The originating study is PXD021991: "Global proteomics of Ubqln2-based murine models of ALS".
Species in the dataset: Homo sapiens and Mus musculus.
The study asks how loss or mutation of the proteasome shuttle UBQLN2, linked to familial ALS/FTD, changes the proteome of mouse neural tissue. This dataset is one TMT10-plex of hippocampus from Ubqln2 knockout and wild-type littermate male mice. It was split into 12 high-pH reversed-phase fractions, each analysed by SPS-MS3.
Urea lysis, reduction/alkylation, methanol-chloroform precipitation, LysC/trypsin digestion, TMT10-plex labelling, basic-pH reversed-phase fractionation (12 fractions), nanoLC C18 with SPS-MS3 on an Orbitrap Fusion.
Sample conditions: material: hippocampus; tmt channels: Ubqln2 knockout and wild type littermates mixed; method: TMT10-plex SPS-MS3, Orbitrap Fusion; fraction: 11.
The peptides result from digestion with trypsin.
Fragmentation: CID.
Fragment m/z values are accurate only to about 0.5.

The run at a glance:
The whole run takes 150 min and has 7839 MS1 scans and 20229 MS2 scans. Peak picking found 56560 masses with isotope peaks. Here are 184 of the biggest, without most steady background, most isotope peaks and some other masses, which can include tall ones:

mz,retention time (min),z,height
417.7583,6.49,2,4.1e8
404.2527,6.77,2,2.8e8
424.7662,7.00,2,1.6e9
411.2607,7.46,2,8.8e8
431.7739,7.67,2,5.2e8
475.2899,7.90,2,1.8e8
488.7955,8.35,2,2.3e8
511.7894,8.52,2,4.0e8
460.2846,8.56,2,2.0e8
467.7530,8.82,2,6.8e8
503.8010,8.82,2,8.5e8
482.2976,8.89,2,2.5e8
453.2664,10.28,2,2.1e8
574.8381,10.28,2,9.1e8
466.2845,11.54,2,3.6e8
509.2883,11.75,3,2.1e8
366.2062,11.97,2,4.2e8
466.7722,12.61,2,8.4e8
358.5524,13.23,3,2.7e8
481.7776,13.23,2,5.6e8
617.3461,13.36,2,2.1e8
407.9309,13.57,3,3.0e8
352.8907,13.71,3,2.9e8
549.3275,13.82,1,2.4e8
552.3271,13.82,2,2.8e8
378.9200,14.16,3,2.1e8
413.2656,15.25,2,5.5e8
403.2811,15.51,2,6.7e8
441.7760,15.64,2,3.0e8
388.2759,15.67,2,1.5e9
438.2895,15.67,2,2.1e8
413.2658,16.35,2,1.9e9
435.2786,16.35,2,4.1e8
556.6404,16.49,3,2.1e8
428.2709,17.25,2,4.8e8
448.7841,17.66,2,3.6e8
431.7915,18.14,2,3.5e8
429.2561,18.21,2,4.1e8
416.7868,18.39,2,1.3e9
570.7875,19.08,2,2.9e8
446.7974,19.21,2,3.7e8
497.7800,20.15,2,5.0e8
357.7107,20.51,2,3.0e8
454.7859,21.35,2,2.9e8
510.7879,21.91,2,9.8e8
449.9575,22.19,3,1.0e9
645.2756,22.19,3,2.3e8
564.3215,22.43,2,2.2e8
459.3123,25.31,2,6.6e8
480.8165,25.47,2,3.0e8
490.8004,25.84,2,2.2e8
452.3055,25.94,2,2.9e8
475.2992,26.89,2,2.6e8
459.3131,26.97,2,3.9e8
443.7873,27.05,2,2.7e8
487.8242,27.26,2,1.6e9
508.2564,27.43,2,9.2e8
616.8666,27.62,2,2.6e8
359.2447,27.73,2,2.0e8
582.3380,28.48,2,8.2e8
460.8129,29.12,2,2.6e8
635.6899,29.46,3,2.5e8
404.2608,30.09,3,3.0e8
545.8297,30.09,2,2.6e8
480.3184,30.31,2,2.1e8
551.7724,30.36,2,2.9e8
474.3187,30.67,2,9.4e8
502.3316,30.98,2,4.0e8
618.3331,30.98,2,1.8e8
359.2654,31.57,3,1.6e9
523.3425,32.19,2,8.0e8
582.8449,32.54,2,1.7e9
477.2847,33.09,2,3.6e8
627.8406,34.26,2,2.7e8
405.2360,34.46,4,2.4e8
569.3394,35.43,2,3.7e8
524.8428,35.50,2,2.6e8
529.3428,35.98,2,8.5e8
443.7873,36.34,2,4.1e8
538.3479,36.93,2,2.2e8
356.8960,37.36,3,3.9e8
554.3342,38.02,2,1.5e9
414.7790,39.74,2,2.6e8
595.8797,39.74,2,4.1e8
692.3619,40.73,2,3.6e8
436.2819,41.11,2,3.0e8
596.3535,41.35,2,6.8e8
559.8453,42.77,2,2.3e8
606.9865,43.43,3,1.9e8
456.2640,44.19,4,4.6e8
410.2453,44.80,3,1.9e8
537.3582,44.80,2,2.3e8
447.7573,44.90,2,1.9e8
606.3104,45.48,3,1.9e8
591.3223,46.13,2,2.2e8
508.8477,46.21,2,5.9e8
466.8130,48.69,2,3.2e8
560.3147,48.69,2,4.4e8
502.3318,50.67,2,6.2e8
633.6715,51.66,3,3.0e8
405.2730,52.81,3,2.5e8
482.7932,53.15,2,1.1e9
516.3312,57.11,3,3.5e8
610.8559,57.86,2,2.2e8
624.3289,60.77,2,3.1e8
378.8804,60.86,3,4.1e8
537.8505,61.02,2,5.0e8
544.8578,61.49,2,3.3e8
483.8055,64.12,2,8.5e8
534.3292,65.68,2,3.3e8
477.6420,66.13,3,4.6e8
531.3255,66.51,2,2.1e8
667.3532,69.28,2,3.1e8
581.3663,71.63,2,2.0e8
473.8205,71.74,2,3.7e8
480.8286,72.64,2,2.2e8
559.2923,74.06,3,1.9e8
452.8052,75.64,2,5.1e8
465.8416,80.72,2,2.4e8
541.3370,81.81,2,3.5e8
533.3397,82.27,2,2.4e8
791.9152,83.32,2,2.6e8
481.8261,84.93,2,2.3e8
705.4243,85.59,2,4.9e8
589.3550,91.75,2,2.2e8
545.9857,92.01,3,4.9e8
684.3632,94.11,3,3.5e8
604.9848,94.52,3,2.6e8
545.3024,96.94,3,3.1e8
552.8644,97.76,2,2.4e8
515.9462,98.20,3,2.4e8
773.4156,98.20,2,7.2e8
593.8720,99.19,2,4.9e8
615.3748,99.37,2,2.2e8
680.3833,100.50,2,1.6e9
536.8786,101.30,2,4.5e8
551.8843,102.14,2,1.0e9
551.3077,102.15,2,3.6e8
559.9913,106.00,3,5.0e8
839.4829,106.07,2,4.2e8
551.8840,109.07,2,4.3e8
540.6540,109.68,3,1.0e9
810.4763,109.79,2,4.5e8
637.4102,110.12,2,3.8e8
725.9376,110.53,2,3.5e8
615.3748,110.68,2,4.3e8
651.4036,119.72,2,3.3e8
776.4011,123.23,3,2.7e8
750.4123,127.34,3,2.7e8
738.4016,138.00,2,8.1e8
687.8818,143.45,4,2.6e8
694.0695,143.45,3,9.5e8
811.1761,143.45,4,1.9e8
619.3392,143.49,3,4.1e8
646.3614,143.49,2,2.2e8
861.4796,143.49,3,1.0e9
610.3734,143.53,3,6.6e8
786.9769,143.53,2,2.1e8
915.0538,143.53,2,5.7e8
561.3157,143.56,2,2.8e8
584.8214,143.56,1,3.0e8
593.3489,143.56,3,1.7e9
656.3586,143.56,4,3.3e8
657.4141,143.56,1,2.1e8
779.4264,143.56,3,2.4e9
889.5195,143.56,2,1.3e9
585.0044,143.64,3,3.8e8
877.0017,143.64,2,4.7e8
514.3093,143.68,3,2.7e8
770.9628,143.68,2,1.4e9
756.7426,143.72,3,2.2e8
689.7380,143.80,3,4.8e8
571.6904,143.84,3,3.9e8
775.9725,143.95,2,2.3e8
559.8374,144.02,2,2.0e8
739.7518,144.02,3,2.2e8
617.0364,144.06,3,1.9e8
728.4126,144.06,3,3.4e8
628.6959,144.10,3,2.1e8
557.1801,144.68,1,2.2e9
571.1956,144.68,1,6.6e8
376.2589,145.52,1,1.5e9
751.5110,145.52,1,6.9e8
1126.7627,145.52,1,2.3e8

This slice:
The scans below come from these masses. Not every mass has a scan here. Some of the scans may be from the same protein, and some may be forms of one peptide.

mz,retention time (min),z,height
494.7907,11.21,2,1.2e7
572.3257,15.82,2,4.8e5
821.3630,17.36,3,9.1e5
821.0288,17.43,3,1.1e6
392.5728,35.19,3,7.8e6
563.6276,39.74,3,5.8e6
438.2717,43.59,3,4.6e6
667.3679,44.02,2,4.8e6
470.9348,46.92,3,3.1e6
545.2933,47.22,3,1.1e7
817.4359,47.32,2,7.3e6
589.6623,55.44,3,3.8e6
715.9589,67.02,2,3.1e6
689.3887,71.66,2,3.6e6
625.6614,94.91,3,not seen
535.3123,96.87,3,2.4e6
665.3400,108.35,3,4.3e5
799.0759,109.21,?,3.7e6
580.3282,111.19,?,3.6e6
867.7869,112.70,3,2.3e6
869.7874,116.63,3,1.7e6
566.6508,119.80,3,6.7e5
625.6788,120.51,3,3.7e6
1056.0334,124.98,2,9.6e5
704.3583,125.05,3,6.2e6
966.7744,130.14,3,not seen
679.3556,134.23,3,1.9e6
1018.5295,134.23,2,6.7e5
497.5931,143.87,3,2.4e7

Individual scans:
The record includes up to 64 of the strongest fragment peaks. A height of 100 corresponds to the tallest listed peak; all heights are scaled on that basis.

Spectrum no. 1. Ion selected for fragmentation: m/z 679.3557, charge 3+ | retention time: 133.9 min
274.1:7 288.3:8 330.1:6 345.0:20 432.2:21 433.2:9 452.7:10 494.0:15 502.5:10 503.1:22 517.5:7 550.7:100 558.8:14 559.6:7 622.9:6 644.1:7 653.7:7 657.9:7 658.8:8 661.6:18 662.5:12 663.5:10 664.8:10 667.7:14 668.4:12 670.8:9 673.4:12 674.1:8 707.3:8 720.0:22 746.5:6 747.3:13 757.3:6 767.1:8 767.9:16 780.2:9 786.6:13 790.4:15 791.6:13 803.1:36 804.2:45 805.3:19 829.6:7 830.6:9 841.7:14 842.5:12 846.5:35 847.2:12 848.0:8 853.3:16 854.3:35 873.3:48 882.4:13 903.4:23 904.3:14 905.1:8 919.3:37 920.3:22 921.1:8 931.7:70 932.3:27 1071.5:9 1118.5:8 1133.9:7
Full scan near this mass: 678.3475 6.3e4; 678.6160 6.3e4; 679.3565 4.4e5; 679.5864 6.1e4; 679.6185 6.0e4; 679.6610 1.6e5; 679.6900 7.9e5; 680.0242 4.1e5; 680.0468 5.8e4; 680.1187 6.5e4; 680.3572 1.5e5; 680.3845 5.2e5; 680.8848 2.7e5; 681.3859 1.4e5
Labelled peaks: y2 at 274.1; y3 at 345.0; y4 at 432.2; y5 at 503.1; y7 at 747.3; b5 at 790.4; b13^2 at 803.1; y8 at 804.2; y8 M+1 at 805.3; b14^2 at 846.5; b6 at 903.4; b6 M+1 at 904.3; y9 at 919.3; y9 M+1 at 920.3; b16^2 at 931.7
Peptide call: [TMT6plex]-ENFAVLTIDGDEASAVR
Probability: 99%

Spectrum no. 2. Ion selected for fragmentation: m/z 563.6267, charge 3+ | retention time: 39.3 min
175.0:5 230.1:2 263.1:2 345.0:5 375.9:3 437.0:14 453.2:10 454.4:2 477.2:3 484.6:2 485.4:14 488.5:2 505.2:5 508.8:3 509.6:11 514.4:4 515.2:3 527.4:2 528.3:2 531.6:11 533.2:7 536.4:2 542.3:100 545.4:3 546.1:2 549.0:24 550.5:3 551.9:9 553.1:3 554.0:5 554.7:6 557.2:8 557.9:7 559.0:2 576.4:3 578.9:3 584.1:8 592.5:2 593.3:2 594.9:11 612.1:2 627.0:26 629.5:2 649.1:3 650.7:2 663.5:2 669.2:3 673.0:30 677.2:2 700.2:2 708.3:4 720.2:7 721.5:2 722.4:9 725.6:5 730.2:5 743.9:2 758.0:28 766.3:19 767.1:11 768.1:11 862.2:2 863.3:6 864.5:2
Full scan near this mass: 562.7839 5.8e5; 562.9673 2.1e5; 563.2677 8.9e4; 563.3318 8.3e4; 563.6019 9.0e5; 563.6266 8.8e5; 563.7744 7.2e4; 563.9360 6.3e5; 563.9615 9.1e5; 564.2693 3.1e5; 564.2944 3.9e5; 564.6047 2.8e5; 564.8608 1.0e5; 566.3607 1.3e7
Labelled peaks: none made
Peptide call: unknown

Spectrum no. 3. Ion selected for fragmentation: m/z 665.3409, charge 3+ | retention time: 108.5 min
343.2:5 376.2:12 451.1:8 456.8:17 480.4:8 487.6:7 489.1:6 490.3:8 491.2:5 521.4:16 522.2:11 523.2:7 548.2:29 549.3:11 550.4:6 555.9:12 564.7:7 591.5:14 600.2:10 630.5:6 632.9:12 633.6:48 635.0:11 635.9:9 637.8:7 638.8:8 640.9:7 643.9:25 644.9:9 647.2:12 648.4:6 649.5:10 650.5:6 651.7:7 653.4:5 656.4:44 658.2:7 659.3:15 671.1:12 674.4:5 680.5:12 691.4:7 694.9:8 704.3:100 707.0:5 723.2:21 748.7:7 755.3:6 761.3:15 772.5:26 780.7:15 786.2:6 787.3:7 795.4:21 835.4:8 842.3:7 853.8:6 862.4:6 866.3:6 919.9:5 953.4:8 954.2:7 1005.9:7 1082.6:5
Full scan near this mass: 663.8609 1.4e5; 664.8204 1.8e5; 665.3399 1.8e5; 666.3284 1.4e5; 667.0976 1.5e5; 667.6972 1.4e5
Labelled peaks: b1 at 343.2; y3 at 451.1; b6^2 at 456.8; b2 at 480.4; b7^2 at 521.4; b8-H2O^2 at 555.9; b9-H2O^2 at 591.5; b9^2 at 600.2; p-H2O^3 at 659.3; b10^2 at 680.5; b12^2 at 772.5; y6 at 795.4; y7 at 866.3; y8 at 953.4; y9 at 1082.6
Peptide call: [TMT6plex]-IHLM[Oxidation]GDESAC[Carbamidomethyl]IAYIR
Probability: 99%

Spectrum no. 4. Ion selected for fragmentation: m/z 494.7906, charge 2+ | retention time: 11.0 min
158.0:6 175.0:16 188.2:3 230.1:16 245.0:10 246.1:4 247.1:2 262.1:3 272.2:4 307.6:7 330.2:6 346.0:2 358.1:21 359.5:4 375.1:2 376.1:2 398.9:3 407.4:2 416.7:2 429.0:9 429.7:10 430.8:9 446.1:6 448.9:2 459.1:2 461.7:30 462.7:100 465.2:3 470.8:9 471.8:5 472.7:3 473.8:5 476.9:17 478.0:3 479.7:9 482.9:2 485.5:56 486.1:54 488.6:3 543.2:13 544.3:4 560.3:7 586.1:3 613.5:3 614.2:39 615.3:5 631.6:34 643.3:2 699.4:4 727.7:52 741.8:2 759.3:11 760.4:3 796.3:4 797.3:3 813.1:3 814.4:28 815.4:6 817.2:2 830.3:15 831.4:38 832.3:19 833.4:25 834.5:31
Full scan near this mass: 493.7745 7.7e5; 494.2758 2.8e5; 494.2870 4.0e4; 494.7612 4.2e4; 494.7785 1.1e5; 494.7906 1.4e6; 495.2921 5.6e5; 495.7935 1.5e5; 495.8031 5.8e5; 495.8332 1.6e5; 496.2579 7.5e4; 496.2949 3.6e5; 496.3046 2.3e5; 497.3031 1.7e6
Labelled peaks: y1-NH3 at 158.0; y1 at 175.0; y2-NH3 at 245.0; y2 at 262.1; a1 at 330.2; b1 at 358.1; y3 at 375.1; b2 at 429.0; y4 at 446.1; p-H2O^2 at 485.5; b3 at 543.2; b3 M+1 at 544.3; y5 at 560.3; b4 at 614.2; b4 M+1 at 615.3; a5 at 699.4; b6-H2O at 796.3; b6 at 814.4; b6 M+1 at 815.4
Peptide call: [TMT6plex]-QANALSR
Probability: 99%

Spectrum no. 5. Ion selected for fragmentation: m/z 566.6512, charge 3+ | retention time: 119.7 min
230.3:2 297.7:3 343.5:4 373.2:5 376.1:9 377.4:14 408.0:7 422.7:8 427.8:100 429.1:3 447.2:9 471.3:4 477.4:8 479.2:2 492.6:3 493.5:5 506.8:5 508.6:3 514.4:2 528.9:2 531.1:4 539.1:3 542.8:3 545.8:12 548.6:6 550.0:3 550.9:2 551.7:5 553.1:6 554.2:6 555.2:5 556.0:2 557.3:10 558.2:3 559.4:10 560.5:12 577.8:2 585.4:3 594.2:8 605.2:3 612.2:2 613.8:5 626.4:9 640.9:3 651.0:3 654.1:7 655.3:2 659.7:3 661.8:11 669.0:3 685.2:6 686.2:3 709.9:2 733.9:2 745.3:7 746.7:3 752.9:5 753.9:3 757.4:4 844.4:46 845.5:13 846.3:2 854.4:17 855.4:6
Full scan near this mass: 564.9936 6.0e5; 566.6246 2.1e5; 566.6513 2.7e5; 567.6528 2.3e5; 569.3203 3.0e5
Labelled peaks: y1 at 376.1; b5^2 at 422.7; y5^2 at 427.8; y2 at 447.2; a3 or y7^2 at 557.3; p-H2O^3 at 560.5; y3 at 594.2; y8^2 at 613.8; b8^2 at 626.4; b9^2 at 661.8; b4 at 745.3; y4 at 757.4; b5 at 844.4; b5 M+1 at 845.5; y5 at 854.4; y5 M+1 at 855.4
Peptide call: [TMT6plex]-EIIC[Carbamidomethyl]VPYM[Oxidation]AK[TMT6plex]
Probability: 50%
Competing matches: [TMT6plex]-ELIC[Carbamidomethyl]VPYM[Oxidation]AK[TMT6plex] (50%)
Leucine and isoleucine cannot be told apart here.

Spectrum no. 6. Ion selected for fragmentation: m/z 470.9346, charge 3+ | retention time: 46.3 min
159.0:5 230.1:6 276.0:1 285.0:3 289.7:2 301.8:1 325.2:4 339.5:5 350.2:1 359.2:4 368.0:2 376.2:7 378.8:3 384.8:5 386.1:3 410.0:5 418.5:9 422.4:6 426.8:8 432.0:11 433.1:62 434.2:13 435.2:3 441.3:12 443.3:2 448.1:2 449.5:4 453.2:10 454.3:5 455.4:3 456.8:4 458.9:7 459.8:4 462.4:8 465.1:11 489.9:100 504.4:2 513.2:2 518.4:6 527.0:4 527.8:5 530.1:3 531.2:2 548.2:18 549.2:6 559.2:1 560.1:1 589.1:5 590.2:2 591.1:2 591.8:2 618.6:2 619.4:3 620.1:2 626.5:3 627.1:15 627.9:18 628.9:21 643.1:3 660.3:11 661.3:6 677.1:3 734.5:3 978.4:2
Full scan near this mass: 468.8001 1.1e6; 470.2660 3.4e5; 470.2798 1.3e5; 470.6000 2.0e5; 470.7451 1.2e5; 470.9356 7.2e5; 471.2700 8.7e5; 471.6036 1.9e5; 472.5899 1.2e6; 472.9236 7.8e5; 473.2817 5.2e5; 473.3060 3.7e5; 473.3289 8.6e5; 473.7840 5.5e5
Labelled peaks: imm(W) at 159.0; y1 at 376.2; b1 at 386.1; b5^2 at 432.0; y2 at 433.1; y2 M+1 at 434.2; p-H2O^3 at 465.1; b6^2 at 489.9; b7^2 at 518.4; y3 at 548.2; y3 M+1 at 549.2; b4-NH3 at 660.3; b4-NH3 M+1 at 661.3; b4 at 677.1; y4 at 734.5; b6 at 978.4
Peptide call: [TMT6plex]-RGYAWDGK[TMT6plex]
Probability: 99%

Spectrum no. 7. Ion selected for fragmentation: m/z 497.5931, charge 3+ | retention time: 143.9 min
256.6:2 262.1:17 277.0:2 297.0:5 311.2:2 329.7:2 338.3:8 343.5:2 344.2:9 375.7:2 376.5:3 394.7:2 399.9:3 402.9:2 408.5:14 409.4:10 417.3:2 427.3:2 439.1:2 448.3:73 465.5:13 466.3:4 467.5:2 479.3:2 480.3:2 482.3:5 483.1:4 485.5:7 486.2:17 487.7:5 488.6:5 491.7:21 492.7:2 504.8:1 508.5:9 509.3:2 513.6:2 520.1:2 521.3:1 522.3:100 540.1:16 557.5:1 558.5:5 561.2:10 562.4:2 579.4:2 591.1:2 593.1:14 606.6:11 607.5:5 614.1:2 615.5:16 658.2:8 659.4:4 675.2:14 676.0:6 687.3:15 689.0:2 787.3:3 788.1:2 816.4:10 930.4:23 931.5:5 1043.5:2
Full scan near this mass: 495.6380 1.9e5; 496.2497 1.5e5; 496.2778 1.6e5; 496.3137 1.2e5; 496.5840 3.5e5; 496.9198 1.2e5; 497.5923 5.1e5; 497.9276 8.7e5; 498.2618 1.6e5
Labelled peaks: y2 at 262.1; y5^2 at 338.3; b3^2 at 344.2; y6^2 at 402.9; b4^2 at 408.5; y3 at 448.3; b5^2 at 465.5; p-H2O^3 at 491.7; b6^2 at 522.3; b2 at 540.1; y4 at 561.2; y4 M+1 at 562.4; b7^2 at 615.5; y5-NH3 at 658.2; y5 at 675.2; y5 M+1 at 676.0; b3 at 687.3; y6-NH3 at 787.3; b4 at 816.4; b5 at 930.4; b5 M+1 at 931.5; b6 at 1043.5
Peptide call: [TMT6plex]-FYFENLWSR
Probability: 99%

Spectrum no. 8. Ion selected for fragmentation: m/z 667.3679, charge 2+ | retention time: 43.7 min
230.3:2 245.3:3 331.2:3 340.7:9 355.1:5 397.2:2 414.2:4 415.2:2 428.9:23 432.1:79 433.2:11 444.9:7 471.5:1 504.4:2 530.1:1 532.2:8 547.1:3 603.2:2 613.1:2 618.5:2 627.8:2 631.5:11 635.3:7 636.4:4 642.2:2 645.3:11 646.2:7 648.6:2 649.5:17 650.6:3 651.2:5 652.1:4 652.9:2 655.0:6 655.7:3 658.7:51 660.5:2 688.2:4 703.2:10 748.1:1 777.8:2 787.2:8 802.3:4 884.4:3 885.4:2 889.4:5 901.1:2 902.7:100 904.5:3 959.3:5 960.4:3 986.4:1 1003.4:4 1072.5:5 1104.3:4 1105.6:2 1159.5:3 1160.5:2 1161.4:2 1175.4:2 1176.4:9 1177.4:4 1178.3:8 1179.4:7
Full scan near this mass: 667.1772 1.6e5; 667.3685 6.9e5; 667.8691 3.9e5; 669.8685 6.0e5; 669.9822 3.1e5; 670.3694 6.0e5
Labelled peaks: b1 at 331.2; y4-H2O at 414.2; y4 at 432.1; y4 M+1 at 433.2; b3 at 532.2; y5 at 547.1; a4 at 603.2; b4 at 631.5; b5 at 688.2; y7 at 703.2; b6 at 787.2; y8 at 802.3; b7-H2O at 884.4; y9 at 889.4; b7 at 902.7; b8 at 959.3; b8 M+1 at 960.4; y10 at 1003.4; b9 at 1072.5; b10 at 1159.5; b10 M+1 at 1160.5
Peptide call: [TMT6plex]-TNSVGVDGISR
Probability: 99%

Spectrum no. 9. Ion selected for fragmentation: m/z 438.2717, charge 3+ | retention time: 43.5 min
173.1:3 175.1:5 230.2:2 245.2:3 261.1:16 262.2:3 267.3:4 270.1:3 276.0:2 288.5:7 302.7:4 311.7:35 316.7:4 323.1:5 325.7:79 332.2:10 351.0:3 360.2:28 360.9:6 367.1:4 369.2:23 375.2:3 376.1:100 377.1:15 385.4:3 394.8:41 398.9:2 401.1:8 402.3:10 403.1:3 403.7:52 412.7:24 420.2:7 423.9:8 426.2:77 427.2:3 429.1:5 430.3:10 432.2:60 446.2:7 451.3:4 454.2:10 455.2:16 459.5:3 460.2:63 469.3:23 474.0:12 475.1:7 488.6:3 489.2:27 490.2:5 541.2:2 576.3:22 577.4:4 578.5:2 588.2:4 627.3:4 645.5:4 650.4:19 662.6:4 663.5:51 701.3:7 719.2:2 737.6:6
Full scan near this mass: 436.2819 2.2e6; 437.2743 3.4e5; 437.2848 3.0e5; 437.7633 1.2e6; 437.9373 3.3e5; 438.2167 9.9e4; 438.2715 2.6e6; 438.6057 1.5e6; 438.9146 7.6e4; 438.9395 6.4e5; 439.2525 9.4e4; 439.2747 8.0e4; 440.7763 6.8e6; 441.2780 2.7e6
Labelled peaks: b4^2 at 325.7; y4^2 at 332.2; b5-H2O^2 at 360.2; b1 at 367.1; b5^2 at 369.2; y1 at 376.1; y1 M+1 at 377.1; b6-H2O^2 at 403.7; b6^2 at 412.7; a2 at 426.2; y6^2 at 430.3; p-H2O^3 at 432.2; b2 at 454.2; b7-H2O^2 at 460.2; b7^2 at 469.3; y7^2 at 474.0; y2 at 489.2; y2 M+1 at 490.2; y3 at 576.3; y3 M+1 at 577.4; b4 at 650.4; y4 at 663.5
Peptide call: [TMT6plex]-HSPVSSLK[TMT6plex]
Probability: 99%

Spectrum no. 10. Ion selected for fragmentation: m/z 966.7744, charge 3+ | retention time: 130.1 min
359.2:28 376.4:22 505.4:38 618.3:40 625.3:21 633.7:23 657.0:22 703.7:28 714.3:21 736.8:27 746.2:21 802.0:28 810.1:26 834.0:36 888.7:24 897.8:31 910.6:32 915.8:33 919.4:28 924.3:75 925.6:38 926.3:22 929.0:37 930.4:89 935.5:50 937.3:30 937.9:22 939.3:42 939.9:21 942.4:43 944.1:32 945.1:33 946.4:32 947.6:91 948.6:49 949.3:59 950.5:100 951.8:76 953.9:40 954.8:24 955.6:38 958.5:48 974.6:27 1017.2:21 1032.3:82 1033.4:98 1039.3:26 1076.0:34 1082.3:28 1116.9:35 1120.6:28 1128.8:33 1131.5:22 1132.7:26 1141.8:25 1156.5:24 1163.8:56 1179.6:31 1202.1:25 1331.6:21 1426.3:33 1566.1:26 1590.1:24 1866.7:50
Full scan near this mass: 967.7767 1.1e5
Labelled peaks: y1-NH3 at 359.2; y1 at 376.4; y2 at 505.4; y3 at 618.3; y9^2 at 633.7; y10^2 at 714.3; b11^2 at 736.8; b6-H2O at 919.4; b14-H2O^2 at 924.3; y6 at 935.5; b6 at 937.3; y7 or b16^2 at 1032.3; b17^2 at 1076.0; b18-H2O^2 at 1131.5; y8 at 1179.6
Peptide call: [TMT6plex]-SELSC[Carbamidomethyl]MEGSC[Carbamidomethyl]TC[Carbamidomethyl]SFPTSELEK[TMT6plex] with an M+1 precursor
Probability: 99%

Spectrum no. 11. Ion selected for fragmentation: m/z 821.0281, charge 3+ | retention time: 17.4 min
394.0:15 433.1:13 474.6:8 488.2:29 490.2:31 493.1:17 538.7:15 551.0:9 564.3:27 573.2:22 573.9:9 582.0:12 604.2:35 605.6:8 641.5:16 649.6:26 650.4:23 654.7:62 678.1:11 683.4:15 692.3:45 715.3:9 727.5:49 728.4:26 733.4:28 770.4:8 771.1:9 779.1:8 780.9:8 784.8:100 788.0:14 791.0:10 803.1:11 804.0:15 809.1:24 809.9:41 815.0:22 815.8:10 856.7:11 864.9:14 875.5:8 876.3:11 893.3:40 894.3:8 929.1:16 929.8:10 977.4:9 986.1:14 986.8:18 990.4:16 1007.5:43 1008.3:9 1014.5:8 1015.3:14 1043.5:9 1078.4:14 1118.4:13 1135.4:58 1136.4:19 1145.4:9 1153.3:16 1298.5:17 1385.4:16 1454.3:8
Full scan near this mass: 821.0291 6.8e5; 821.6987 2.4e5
Labelled peaks: y2 at 433.1; b7^2 at 488.2; y3 at 490.2; b8^2 at 538.7; b9-H2O^2 at 573.2; b9^2 at 582.0; y4 at 604.2; y10^2 at 649.6; b10-H2O^2 at 654.7; b5 at 678.1; b11-H2O^2 at 683.4; b11^2 at 692.3; y5-H2O at 715.3; b12^2 at 727.5; y5 at 733.4; b13^2 at 784.8; b14^2 at 864.9; y6-NH3 at 876.3; y6 at 893.3; y6 M+1 at 894.3; b15^2 at 929.1; b16-H2O^2 at 977.4; b16^2 at 986.8; y7-NH3 at 990.4; y7 at 1007.5; b17^2 at 1015.3; b18^2 at 1043.5; y8 at 1078.4; y9 at 1135.4; y9 M+1 at 1136.4; b9-H2O at 1145.4; y10 at 1298.5; y11 at 1385.4
Peptide call: [TMT6plex]-SGC[Carbamidomethyl]SGHC[Carbamidomethyl]TSYGANC[Carbamidomethyl]ENGGK[TMT6plex]
Probability: 99%

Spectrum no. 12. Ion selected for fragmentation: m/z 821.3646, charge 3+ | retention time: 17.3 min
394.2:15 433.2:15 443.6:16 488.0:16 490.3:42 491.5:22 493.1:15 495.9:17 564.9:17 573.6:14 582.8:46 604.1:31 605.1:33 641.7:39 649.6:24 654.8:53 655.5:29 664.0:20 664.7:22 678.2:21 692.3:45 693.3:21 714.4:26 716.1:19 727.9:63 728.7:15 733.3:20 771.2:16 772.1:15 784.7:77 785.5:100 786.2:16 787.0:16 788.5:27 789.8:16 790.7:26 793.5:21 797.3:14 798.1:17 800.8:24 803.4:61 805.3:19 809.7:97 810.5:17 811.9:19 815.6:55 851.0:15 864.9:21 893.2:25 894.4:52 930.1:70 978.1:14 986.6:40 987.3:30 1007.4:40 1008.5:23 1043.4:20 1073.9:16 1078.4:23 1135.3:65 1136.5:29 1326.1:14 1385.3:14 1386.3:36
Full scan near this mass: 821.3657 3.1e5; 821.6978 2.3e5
Labelled peaks: y2 at 433.2; y3 at 490.3; y4 at 604.1; y10^2 at 649.6; b10-H2O^2 at 654.8; b10^2 at 664.0; b5 at 678.2; b11^2 at 692.3; b12^2 at 727.9; y5 at 733.3; b13^2 at 784.7; b6-H2O at 797.3; b14^2 at 864.9; y6 at 893.2; b16^2 at 986.6; y7 at 1007.4; y7 M+1 at 1008.5; b18^2 at 1043.4; y8 at 1078.4; y9 at 1135.3; y9 M+1 at 1136.5
Peptide call: [TMT6plex]-SGC[Carbamidomethyl]SGHC[Carbamidomethyl]TSYGANC[Carbamidomethyl]ENGGK[TMT6plex] with an M+1 precursor
Probability: 99%

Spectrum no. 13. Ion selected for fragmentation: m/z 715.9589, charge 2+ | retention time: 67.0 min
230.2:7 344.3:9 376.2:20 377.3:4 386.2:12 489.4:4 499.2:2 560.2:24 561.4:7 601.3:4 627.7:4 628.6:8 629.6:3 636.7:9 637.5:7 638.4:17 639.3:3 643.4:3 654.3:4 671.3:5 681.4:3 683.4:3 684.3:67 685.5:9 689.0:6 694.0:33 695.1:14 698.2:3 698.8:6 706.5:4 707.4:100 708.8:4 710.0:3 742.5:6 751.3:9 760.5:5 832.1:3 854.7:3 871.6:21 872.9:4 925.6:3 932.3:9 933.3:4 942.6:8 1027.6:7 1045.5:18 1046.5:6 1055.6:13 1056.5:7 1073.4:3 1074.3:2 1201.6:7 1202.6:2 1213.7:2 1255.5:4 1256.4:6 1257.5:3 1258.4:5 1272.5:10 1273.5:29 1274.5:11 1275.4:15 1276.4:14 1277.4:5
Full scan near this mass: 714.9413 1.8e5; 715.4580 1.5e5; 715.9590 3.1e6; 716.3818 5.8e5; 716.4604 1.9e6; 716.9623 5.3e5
Labelled peaks: y1 at 376.2; y1 M+1 at 377.3; b1 at 386.2; y2 at 489.4; b2 at 499.2; y3 at 560.2; a4 at 643.4; b4-NH3 at 654.3; y5 at 760.5; b6 at 871.6; b7-NH3 at 925.6; y7 at 932.3; y7 M+1 at 933.3; b7 at 942.6; y8 at 1045.5; y8 M+1 at 1046.5; b8 at 1055.6; b8 M+1 at 1056.5
Peptide call: [TMT6plex]-RITAAEALK[TMT6plex]
Probability: 99%

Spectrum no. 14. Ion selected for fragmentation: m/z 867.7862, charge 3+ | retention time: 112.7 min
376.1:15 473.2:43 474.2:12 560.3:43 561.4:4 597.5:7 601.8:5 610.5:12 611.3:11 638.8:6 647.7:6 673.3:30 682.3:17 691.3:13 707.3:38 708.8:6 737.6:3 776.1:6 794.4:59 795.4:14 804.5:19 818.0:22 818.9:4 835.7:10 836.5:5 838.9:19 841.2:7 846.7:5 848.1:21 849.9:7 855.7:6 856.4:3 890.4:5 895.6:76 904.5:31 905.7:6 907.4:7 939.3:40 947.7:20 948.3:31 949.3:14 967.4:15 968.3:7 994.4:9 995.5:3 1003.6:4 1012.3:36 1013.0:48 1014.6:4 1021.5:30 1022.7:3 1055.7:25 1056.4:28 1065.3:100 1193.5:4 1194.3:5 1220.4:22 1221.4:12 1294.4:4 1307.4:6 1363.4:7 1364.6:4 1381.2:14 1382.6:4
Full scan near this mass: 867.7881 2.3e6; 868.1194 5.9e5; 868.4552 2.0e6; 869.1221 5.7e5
Labelled peaks: y1 at 376.1; y2 at 473.2; y2 M+1 at 474.2; y3 at 560.3; y3 M+1 at 561.4; b10-H2O^2 at 638.8; b10^2 at 647.7; b11-H2O^2 at 682.3; b11^2 at 691.3; y4 at 707.3; y5 at 794.4; y5 M+1 at 795.4; b13^2 at 804.5; y13^2 at 818.0; b14-H2O^2 at 838.9; b14^2 at 848.1; y6-NH3 at 890.4; b15-H2O^2 at 895.6; b15^2 at 904.5; y6 at 907.4; b16^2 at 948.3; b7 at 967.4; y7 at 994.4; y7 M+1 at 995.5; b17-H2O^2 at 1012.3; b17^2 at 1021.5; b18-H2O^2 or b18-NH3^2 at 1056.4; b18^2 at 1065.3; b9 at 1193.5; y9 at 1220.4; y9 M+1 at 1221.4; b10 at 1294.4
Peptide call: [TMT6plex]-HEGLAETPETSPESLSFSPK[TMT6plex]
Probability: 99%

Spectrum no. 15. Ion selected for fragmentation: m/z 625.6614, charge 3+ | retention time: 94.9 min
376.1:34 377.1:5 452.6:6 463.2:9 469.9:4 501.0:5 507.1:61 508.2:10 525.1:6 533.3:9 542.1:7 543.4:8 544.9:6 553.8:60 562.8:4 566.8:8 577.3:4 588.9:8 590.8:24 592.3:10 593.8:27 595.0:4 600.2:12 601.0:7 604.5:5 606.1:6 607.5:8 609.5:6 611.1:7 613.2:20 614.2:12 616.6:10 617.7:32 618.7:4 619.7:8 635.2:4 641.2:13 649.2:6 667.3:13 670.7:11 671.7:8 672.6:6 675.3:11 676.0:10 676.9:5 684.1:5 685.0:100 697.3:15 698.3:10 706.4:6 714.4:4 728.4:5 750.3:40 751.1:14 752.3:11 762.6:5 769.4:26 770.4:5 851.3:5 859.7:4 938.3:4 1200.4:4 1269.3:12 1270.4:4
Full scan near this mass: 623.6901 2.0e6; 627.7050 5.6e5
Labelled peaks: y1 at 376.1; y1 M+1 at 377.1; y2 at 507.1; y2 M+1 at 508.2; b6-NH3 at 525.1; b6 at 542.1; y8^2 at 553.8; y3 at 606.1; a7 at 613.2; y10^2 at 617.7; p-H2O^3 at 619.7; b14^2 at 635.2; b7 at 641.2; y11^2 at 667.3; b15-H2O^2 at 676.0; b15^2 at 685.0; b16^2 at 750.3; b9 at 769.4; b9 M+1 at 770.4; y6 at 938.3; b14 at 1269.3; b14 M+1 at 1270.4
Peptide call: NVGTGLVGAPAC[Carbamidomethyl]GDVMK[TMT6plex]
Probability: 99%

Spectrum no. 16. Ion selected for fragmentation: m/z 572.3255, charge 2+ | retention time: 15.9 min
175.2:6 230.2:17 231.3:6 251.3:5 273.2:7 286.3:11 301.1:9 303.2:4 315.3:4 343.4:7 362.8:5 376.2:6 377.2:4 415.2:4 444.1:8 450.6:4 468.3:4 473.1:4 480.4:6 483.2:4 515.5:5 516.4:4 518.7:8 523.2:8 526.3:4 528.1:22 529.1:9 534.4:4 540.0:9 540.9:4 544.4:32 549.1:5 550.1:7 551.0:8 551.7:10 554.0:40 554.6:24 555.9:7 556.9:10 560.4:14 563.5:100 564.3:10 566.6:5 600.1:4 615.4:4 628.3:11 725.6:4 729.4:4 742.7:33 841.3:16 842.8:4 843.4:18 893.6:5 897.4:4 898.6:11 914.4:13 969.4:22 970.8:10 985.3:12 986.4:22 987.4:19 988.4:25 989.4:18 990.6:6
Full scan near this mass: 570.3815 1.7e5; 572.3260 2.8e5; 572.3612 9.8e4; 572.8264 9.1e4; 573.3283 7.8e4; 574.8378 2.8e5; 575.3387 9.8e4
Labelled peaks: y1 at 175.2; a1 at 273.2; b1 at 301.1; y3 at 303.2; b2 at 415.2; p-H2O^2 at 563.5; y6 at 615.4; b4 at 628.3; y7 at 729.4; b6 at 841.3; y8 at 843.4; b7 at 898.6; b8 at 969.4
Peptide call: [TMT6plex]-ANNVNVGAR
Probability: 99%

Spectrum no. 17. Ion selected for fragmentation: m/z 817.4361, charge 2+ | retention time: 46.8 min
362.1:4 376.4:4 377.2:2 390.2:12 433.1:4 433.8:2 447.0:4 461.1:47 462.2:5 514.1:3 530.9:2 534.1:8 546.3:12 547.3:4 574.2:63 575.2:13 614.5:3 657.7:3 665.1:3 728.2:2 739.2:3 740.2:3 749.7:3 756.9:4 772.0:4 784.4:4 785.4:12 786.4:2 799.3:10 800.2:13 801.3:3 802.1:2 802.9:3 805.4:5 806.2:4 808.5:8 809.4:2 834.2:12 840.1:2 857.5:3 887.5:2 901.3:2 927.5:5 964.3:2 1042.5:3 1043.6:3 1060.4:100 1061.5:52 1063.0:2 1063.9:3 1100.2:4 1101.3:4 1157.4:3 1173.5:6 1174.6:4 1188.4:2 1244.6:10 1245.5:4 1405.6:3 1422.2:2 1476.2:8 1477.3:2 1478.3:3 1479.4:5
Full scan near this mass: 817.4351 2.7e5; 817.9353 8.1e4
Labelled peaks: a1 at 362.1; b1 at 390.2; a2 at 433.1; b2 at 461.1; b2 M+1 at 462.2; y3 at 534.1; a3 at 546.3; b3 at 574.2; b3 M+1 at 575.2; b5 at 800.2; b5 M+1 at 801.3; y6 at 834.2; y8 at 1060.4; y8 M+1 at 1061.5; y9 at 1173.5; y9 M+1 at 1174.6; y10 at 1244.6; y10 M+1 at 1245.5
Peptide call: [TMT6plex]-C[Carbamidomethyl]AIPEGNESAK[TMT6plex]
Probability: 99%

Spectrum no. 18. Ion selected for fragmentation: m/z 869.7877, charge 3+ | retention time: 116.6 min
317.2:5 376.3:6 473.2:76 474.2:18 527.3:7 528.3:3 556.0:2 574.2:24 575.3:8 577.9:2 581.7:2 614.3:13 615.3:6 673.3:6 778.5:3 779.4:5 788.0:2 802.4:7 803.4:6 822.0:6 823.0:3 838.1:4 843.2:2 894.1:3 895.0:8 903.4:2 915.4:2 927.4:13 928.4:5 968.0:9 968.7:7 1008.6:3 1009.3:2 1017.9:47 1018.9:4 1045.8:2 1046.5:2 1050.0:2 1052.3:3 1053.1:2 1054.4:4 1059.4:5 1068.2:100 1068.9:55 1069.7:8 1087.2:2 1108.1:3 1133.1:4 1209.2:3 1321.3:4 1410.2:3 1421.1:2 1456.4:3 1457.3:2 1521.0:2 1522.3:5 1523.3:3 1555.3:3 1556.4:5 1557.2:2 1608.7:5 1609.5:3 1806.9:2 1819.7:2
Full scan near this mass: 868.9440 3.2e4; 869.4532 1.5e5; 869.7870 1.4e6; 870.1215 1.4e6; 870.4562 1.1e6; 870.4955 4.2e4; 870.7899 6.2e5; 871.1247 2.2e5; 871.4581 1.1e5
Labelled peaks: b1 at 317.2; y1 at 376.3; y2 at 473.2; y2 M+1 at 474.2; b3 at 527.3; b3 M+1 at 528.3; y3 at 574.2; y3 M+1 at 575.3; b4 at 614.3; b4 M+1 at 615.3; y4 at 673.3; b13^2 at 778.5; y5 at 802.4; b14^2 at 822.0; b15^2 at 903.4; b7 at 927.4; b7 M+1 at 928.4; b16^2 at 968.0; b17^2 at 1017.9; b18^2 at 1068.2; b12 at 1456.4; b12 M+1 at 1457.3
Peptide call: [TMT6plex]-SPLSPDTPSSEEVSYEVTPK[TMT6plex]
Probability: 99%

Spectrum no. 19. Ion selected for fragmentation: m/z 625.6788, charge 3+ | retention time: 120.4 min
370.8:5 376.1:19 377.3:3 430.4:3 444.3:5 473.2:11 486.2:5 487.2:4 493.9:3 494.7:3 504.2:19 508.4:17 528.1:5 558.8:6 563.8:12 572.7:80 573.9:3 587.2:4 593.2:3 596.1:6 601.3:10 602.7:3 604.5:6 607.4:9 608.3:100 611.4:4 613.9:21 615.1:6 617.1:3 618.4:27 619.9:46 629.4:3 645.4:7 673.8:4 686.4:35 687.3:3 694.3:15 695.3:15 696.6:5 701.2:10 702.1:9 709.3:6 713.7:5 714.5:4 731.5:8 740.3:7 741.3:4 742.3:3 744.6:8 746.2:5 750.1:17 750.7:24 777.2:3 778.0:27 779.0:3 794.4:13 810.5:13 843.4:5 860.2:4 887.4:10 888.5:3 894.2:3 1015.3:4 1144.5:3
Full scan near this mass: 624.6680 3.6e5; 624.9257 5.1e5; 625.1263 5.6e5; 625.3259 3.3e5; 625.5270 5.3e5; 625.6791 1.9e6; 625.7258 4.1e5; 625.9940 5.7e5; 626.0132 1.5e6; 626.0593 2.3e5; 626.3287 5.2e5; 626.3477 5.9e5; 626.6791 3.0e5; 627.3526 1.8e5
Labelled peaks: y1 at 376.1; b5^2 at 444.3; y2 at 504.2; b6^2 at 508.4; b7-H2O^2 at 563.8; b7^2 at 572.7; y3-NH3 at 601.3; y3 at 618.4; p-H2O^3 at 619.9; b8^2 at 629.4; b9^2 at 686.4; y4 at 731.5; b4 at 740.3; b4 M+1 at 741.3; b10^2 at 750.7; b5 at 887.4; b5 M+1 at 888.5; b7 at 1144.5
Peptide call: [TMT6plex]-HMELFQELNQK[TMT6plex]
Probability: 99%

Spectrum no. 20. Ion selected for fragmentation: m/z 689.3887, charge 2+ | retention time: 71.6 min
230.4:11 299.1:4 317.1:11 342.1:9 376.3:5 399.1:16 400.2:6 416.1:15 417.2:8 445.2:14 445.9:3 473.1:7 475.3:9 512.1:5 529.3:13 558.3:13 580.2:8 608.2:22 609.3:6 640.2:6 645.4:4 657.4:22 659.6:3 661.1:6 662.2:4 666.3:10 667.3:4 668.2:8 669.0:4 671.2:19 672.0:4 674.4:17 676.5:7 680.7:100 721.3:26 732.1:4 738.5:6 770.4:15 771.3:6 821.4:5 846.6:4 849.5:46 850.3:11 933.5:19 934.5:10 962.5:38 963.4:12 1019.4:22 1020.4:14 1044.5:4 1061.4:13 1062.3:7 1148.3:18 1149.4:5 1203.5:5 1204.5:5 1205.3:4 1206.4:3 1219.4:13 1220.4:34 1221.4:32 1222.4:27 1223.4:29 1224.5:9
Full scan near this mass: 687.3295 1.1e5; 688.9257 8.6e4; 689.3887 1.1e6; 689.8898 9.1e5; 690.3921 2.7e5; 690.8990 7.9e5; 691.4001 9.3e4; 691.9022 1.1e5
Labelled peaks: b1 at 317.1; y3-NH3 at 342.1; y4-NH3 at 399.1; y4-NH3 M+1 at 400.2; y4 at 416.1; b2 at 445.2; y5-NH3 at 512.1; y5 at 529.3; a3 at 580.2; b3 at 608.2; b3 M+1 at 609.3; y6-NH3 at 640.2; y6 at 657.4; p-H2O^2 at 680.7; b4 at 721.3; y7 at 770.4; y7 M+1 at 771.3; a5 at 821.4; b5 at 849.5; b5 M+1 at 850.3; y8 at 933.5; y8 M+1 at 934.5; b6 at 962.5; b6 M+1 at 963.4; b7 at 1019.4; b7 M+1 at 1020.4; y9-NH3 at 1044.5; y9 at 1061.4; y9 M+1 at 1062.3; b9 at 1203.5; b9 M+1 at 1204.5
Peptide call: [TMT6plex]-SQYLQLGPSR
Probability: 99%

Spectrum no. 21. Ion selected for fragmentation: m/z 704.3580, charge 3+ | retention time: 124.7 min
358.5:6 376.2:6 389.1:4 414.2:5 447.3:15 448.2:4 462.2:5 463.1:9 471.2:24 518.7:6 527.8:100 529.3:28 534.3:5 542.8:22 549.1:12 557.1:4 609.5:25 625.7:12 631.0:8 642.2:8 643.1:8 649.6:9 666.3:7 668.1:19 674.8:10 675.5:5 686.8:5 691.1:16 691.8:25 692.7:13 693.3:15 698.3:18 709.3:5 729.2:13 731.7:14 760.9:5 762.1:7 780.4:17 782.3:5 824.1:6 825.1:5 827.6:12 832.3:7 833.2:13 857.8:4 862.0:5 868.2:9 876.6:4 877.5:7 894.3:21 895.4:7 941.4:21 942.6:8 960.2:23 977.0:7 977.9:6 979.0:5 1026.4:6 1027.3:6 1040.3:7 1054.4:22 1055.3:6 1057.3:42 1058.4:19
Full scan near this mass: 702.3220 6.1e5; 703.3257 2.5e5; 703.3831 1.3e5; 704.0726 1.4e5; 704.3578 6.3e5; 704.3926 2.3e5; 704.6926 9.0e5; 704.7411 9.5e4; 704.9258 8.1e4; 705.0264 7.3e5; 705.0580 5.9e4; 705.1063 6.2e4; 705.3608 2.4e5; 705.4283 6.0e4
Labelled peaks: y3 at 389.1; b2 at 414.2; b8^2 at 527.8; y8^2 at 529.3; y4 at 549.1; b9^2 at 609.5; b4 at 642.2; b10^2 at 666.3; y5 at 709.3; y6 at 780.4; b13^2 at 862.0; y7 at 894.3; y7 M+1 at 895.4; b7 at 941.4; b7 M+1 at 942.6; b8 at 1054.4; b8 M+1 at 1055.3; y8 at 1057.3; y8 M+1 at 1058.4
Peptide call: [TMT6plex]-LALDGQNIYNAC[Carbamidomethyl]C[Carbamidomethyl]TLR
Probability: 99%

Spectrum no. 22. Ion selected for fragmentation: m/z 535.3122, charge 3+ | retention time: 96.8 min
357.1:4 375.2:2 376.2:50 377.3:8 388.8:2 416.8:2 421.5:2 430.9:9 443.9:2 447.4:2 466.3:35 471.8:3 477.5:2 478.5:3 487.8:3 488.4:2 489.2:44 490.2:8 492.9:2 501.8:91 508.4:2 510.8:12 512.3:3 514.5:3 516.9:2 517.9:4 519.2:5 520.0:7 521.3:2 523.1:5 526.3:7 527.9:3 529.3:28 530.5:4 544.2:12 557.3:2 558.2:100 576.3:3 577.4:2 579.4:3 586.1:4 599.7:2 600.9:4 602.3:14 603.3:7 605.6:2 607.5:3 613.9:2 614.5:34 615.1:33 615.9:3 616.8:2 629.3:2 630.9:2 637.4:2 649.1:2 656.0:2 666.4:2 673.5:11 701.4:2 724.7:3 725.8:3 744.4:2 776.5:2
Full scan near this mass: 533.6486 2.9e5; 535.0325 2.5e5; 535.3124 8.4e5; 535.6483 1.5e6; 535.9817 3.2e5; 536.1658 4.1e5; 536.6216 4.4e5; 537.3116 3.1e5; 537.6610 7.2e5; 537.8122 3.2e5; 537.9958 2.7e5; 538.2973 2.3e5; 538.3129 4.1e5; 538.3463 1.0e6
Labelled peaks: y1 at 376.2; y1 M+1 at 377.3; b6^2 at 430.9; b7^2 at 466.3; y2 at 489.2; y2 M+1 at 490.2; b8^2 at 501.8; p-H2O^3 at 529.3; b9^2 at 558.2; y3 at 602.3; y3 M+1 at 603.3; b10^2 at 614.5; y4 at 673.5; y5 at 744.4
Peptide call: [TMT6plex]-GSHSDFAAILK[TMT6plex]
Probability: 99%

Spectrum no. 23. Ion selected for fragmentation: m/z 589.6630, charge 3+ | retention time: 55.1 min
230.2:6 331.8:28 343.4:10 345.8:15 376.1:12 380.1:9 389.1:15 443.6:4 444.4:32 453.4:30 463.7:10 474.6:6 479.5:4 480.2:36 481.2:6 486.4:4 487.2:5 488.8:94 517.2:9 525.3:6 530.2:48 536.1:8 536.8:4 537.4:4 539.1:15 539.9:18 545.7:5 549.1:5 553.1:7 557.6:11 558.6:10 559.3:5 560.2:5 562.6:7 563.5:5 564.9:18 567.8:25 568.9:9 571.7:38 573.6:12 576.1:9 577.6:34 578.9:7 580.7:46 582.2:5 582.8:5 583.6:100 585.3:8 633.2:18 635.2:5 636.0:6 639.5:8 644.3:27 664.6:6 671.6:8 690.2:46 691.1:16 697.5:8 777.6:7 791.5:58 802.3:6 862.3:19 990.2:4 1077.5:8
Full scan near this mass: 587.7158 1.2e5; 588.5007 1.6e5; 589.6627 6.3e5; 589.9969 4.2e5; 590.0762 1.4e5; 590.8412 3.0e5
Labelled peaks: b1 at 343.4; y7^2 or b4^2 at 345.8; b5^2 at 389.1; b6^2 at 453.4; b2 at 480.2; b2 M+1 at 481.2; b7^2 at 488.8; b8-H2O^2 or y11-H2O^2 at 530.2; y11^2 or b8^2 at 539.1; b9^2 at 567.8; y5 at 576.1; p-H2O^3 at 583.6; y6 at 633.2; y13^2 at 644.3; y7 or b4 at 690.2; y8 at 791.5; y9 at 862.3; y10 at 990.2
Peptide call: [TMT6plex]-IHPLSQATGGSSNIR
Probability: 99%

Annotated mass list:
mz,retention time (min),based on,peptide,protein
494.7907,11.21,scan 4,[TMT6plex]-QANALSR,Crtc1
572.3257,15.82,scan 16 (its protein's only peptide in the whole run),[TMT6plex]-ANNVNVGAR,Rnaseh2b (rests on one peptide)
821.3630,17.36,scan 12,[TMT6plex]-SGC[Carbamidomethyl]SGHC[Carbamidomethyl]TSYGANC[Carbamidomethyl]ENGGK[TMT6plex] with an M+1 precursor,Cntnap2
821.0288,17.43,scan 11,[TMT6plex]-SGC[Carbamidomethyl]SGHC[Carbamidomethyl]TSYGANC[Carbamidomethyl]ENGGK[TMT6plex],Cntnap2
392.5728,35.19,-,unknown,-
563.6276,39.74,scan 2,unknown,-
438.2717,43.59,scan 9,[TMT6plex]-HSPVSSLK[TMT6plex],Ank2
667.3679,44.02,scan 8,[TMT6plex]-TNSVGVDGISR,Asap2
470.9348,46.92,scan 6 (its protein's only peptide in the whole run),[TMT6plex]-RGYAWDGK[TMT6plex],Gabra1 (rests on one peptide)
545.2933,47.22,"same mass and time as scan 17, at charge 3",[TMT6plex]-C[Carbamidomethyl]AIPEGNESAK[TMT6plex],Ank2
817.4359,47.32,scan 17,[TMT6plex]-C[Carbamidomethyl]AIPEGNESAK[TMT6plex],Ank2
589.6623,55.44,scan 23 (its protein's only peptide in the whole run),[TMT6plex]-IHPLSQATGGSSNIR,Cdkl5 (rests on one peptide)
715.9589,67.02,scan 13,[TMT6plex]-RITAAEALK[TMT6plex],Camk2a
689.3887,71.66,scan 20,[TMT6plex]-SQYLQLGPSR,Crtc1
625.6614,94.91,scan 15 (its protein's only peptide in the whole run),NVGTGLVGAPAC[Carbamidomethyl]GDVMK[TMT6plex],Iscu (rests on one peptide)
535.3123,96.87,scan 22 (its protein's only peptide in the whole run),[TMT6plex]-GSHSDFAAILK[TMT6plex],Map3k13 (rests on one peptide)
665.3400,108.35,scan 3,[TMT6plex]-IHLM[Oxidation]GDESAC[Carbamidomethyl]IAYIR,Camk2a
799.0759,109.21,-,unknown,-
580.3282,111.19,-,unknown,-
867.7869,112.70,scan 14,[TMT6plex]-HEGLAETPETSPESLSFSPK[TMT6plex],Ank2
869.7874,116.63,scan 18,[TMT6plex]-SPLSPDTPSSEEVSYEVTPK[TMT6plex],Ank2
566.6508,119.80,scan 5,[TMT6plex]-EIIC[Carbamidomethyl]VPYM[Oxidation]AK[TMT6plex] (I or L uncertain),Ank2 (or a close relative)
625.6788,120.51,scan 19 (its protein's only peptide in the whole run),[TMT6plex]-HMELFQELNQK[TMT6plex],Adgrb3 (rests on one peptide)
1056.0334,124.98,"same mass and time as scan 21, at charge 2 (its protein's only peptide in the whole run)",[TMT6plex]-LALDGQNIYNAC[Carbamidomethyl]C[Carbamidomethyl]TLR,Ptbp2 (rests on one peptide)
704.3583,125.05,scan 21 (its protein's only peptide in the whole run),[TMT6plex]-LALDGQNIYNAC[Carbamidomethyl]C[Carbamidomethyl]TLR,Ptbp2 (rests on one peptide)
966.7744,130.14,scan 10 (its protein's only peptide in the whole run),[TMT6plex]-SELSC[Carbamidomethyl]MEGSC[Carbamidomethyl]TC[Carbamidomethyl]SFPTSELEK[TMT6plex] with an M+1 precursor,Rnf216 (rests on one peptide)
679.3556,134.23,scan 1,[TMT6plex]-ENFAVLTIDGDEASAVR,Cntnap2
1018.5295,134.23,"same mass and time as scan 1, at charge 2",[TMT6plex]-ENFAVLTIDGDEASAVR,Cntnap2
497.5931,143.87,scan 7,[TMT6plex]-FYFENLWSR,Camk2a

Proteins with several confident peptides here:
- Scans 1, 11 and 12: 2 peptides of Contactin-associated protein-like 2 (Cntnap2, Q9CPW0). These scans cover residues 467-483 and 961-979 of its 1332 residues.
- Scans 3, 7 and 13: 3 peptides of Calcium/calmodulin-dependent protein kinase type II subunit alpha (Camk2a, P11798). These scans cover residues 259-267, 397-405 and 419-433 of its 478 residues.
- Scans 4 and 20: 2 peptides of CREB-regulated transcription coactivator 1 (Crtc1, Q68ED7). These scans cover residues 48-57 and 493-499 of its 630 residues.
- Scans 5, 9, 14, 17 and 18: 5 peptides of Ankyrin-2 (Ank2, Q8C8R3). These scans cover residues 1287-1296, 1850-1857, 2196-2215, 2493-2512 and 2810-2820 of its 3898 residues. 1 of the peptides could also come from a close relative.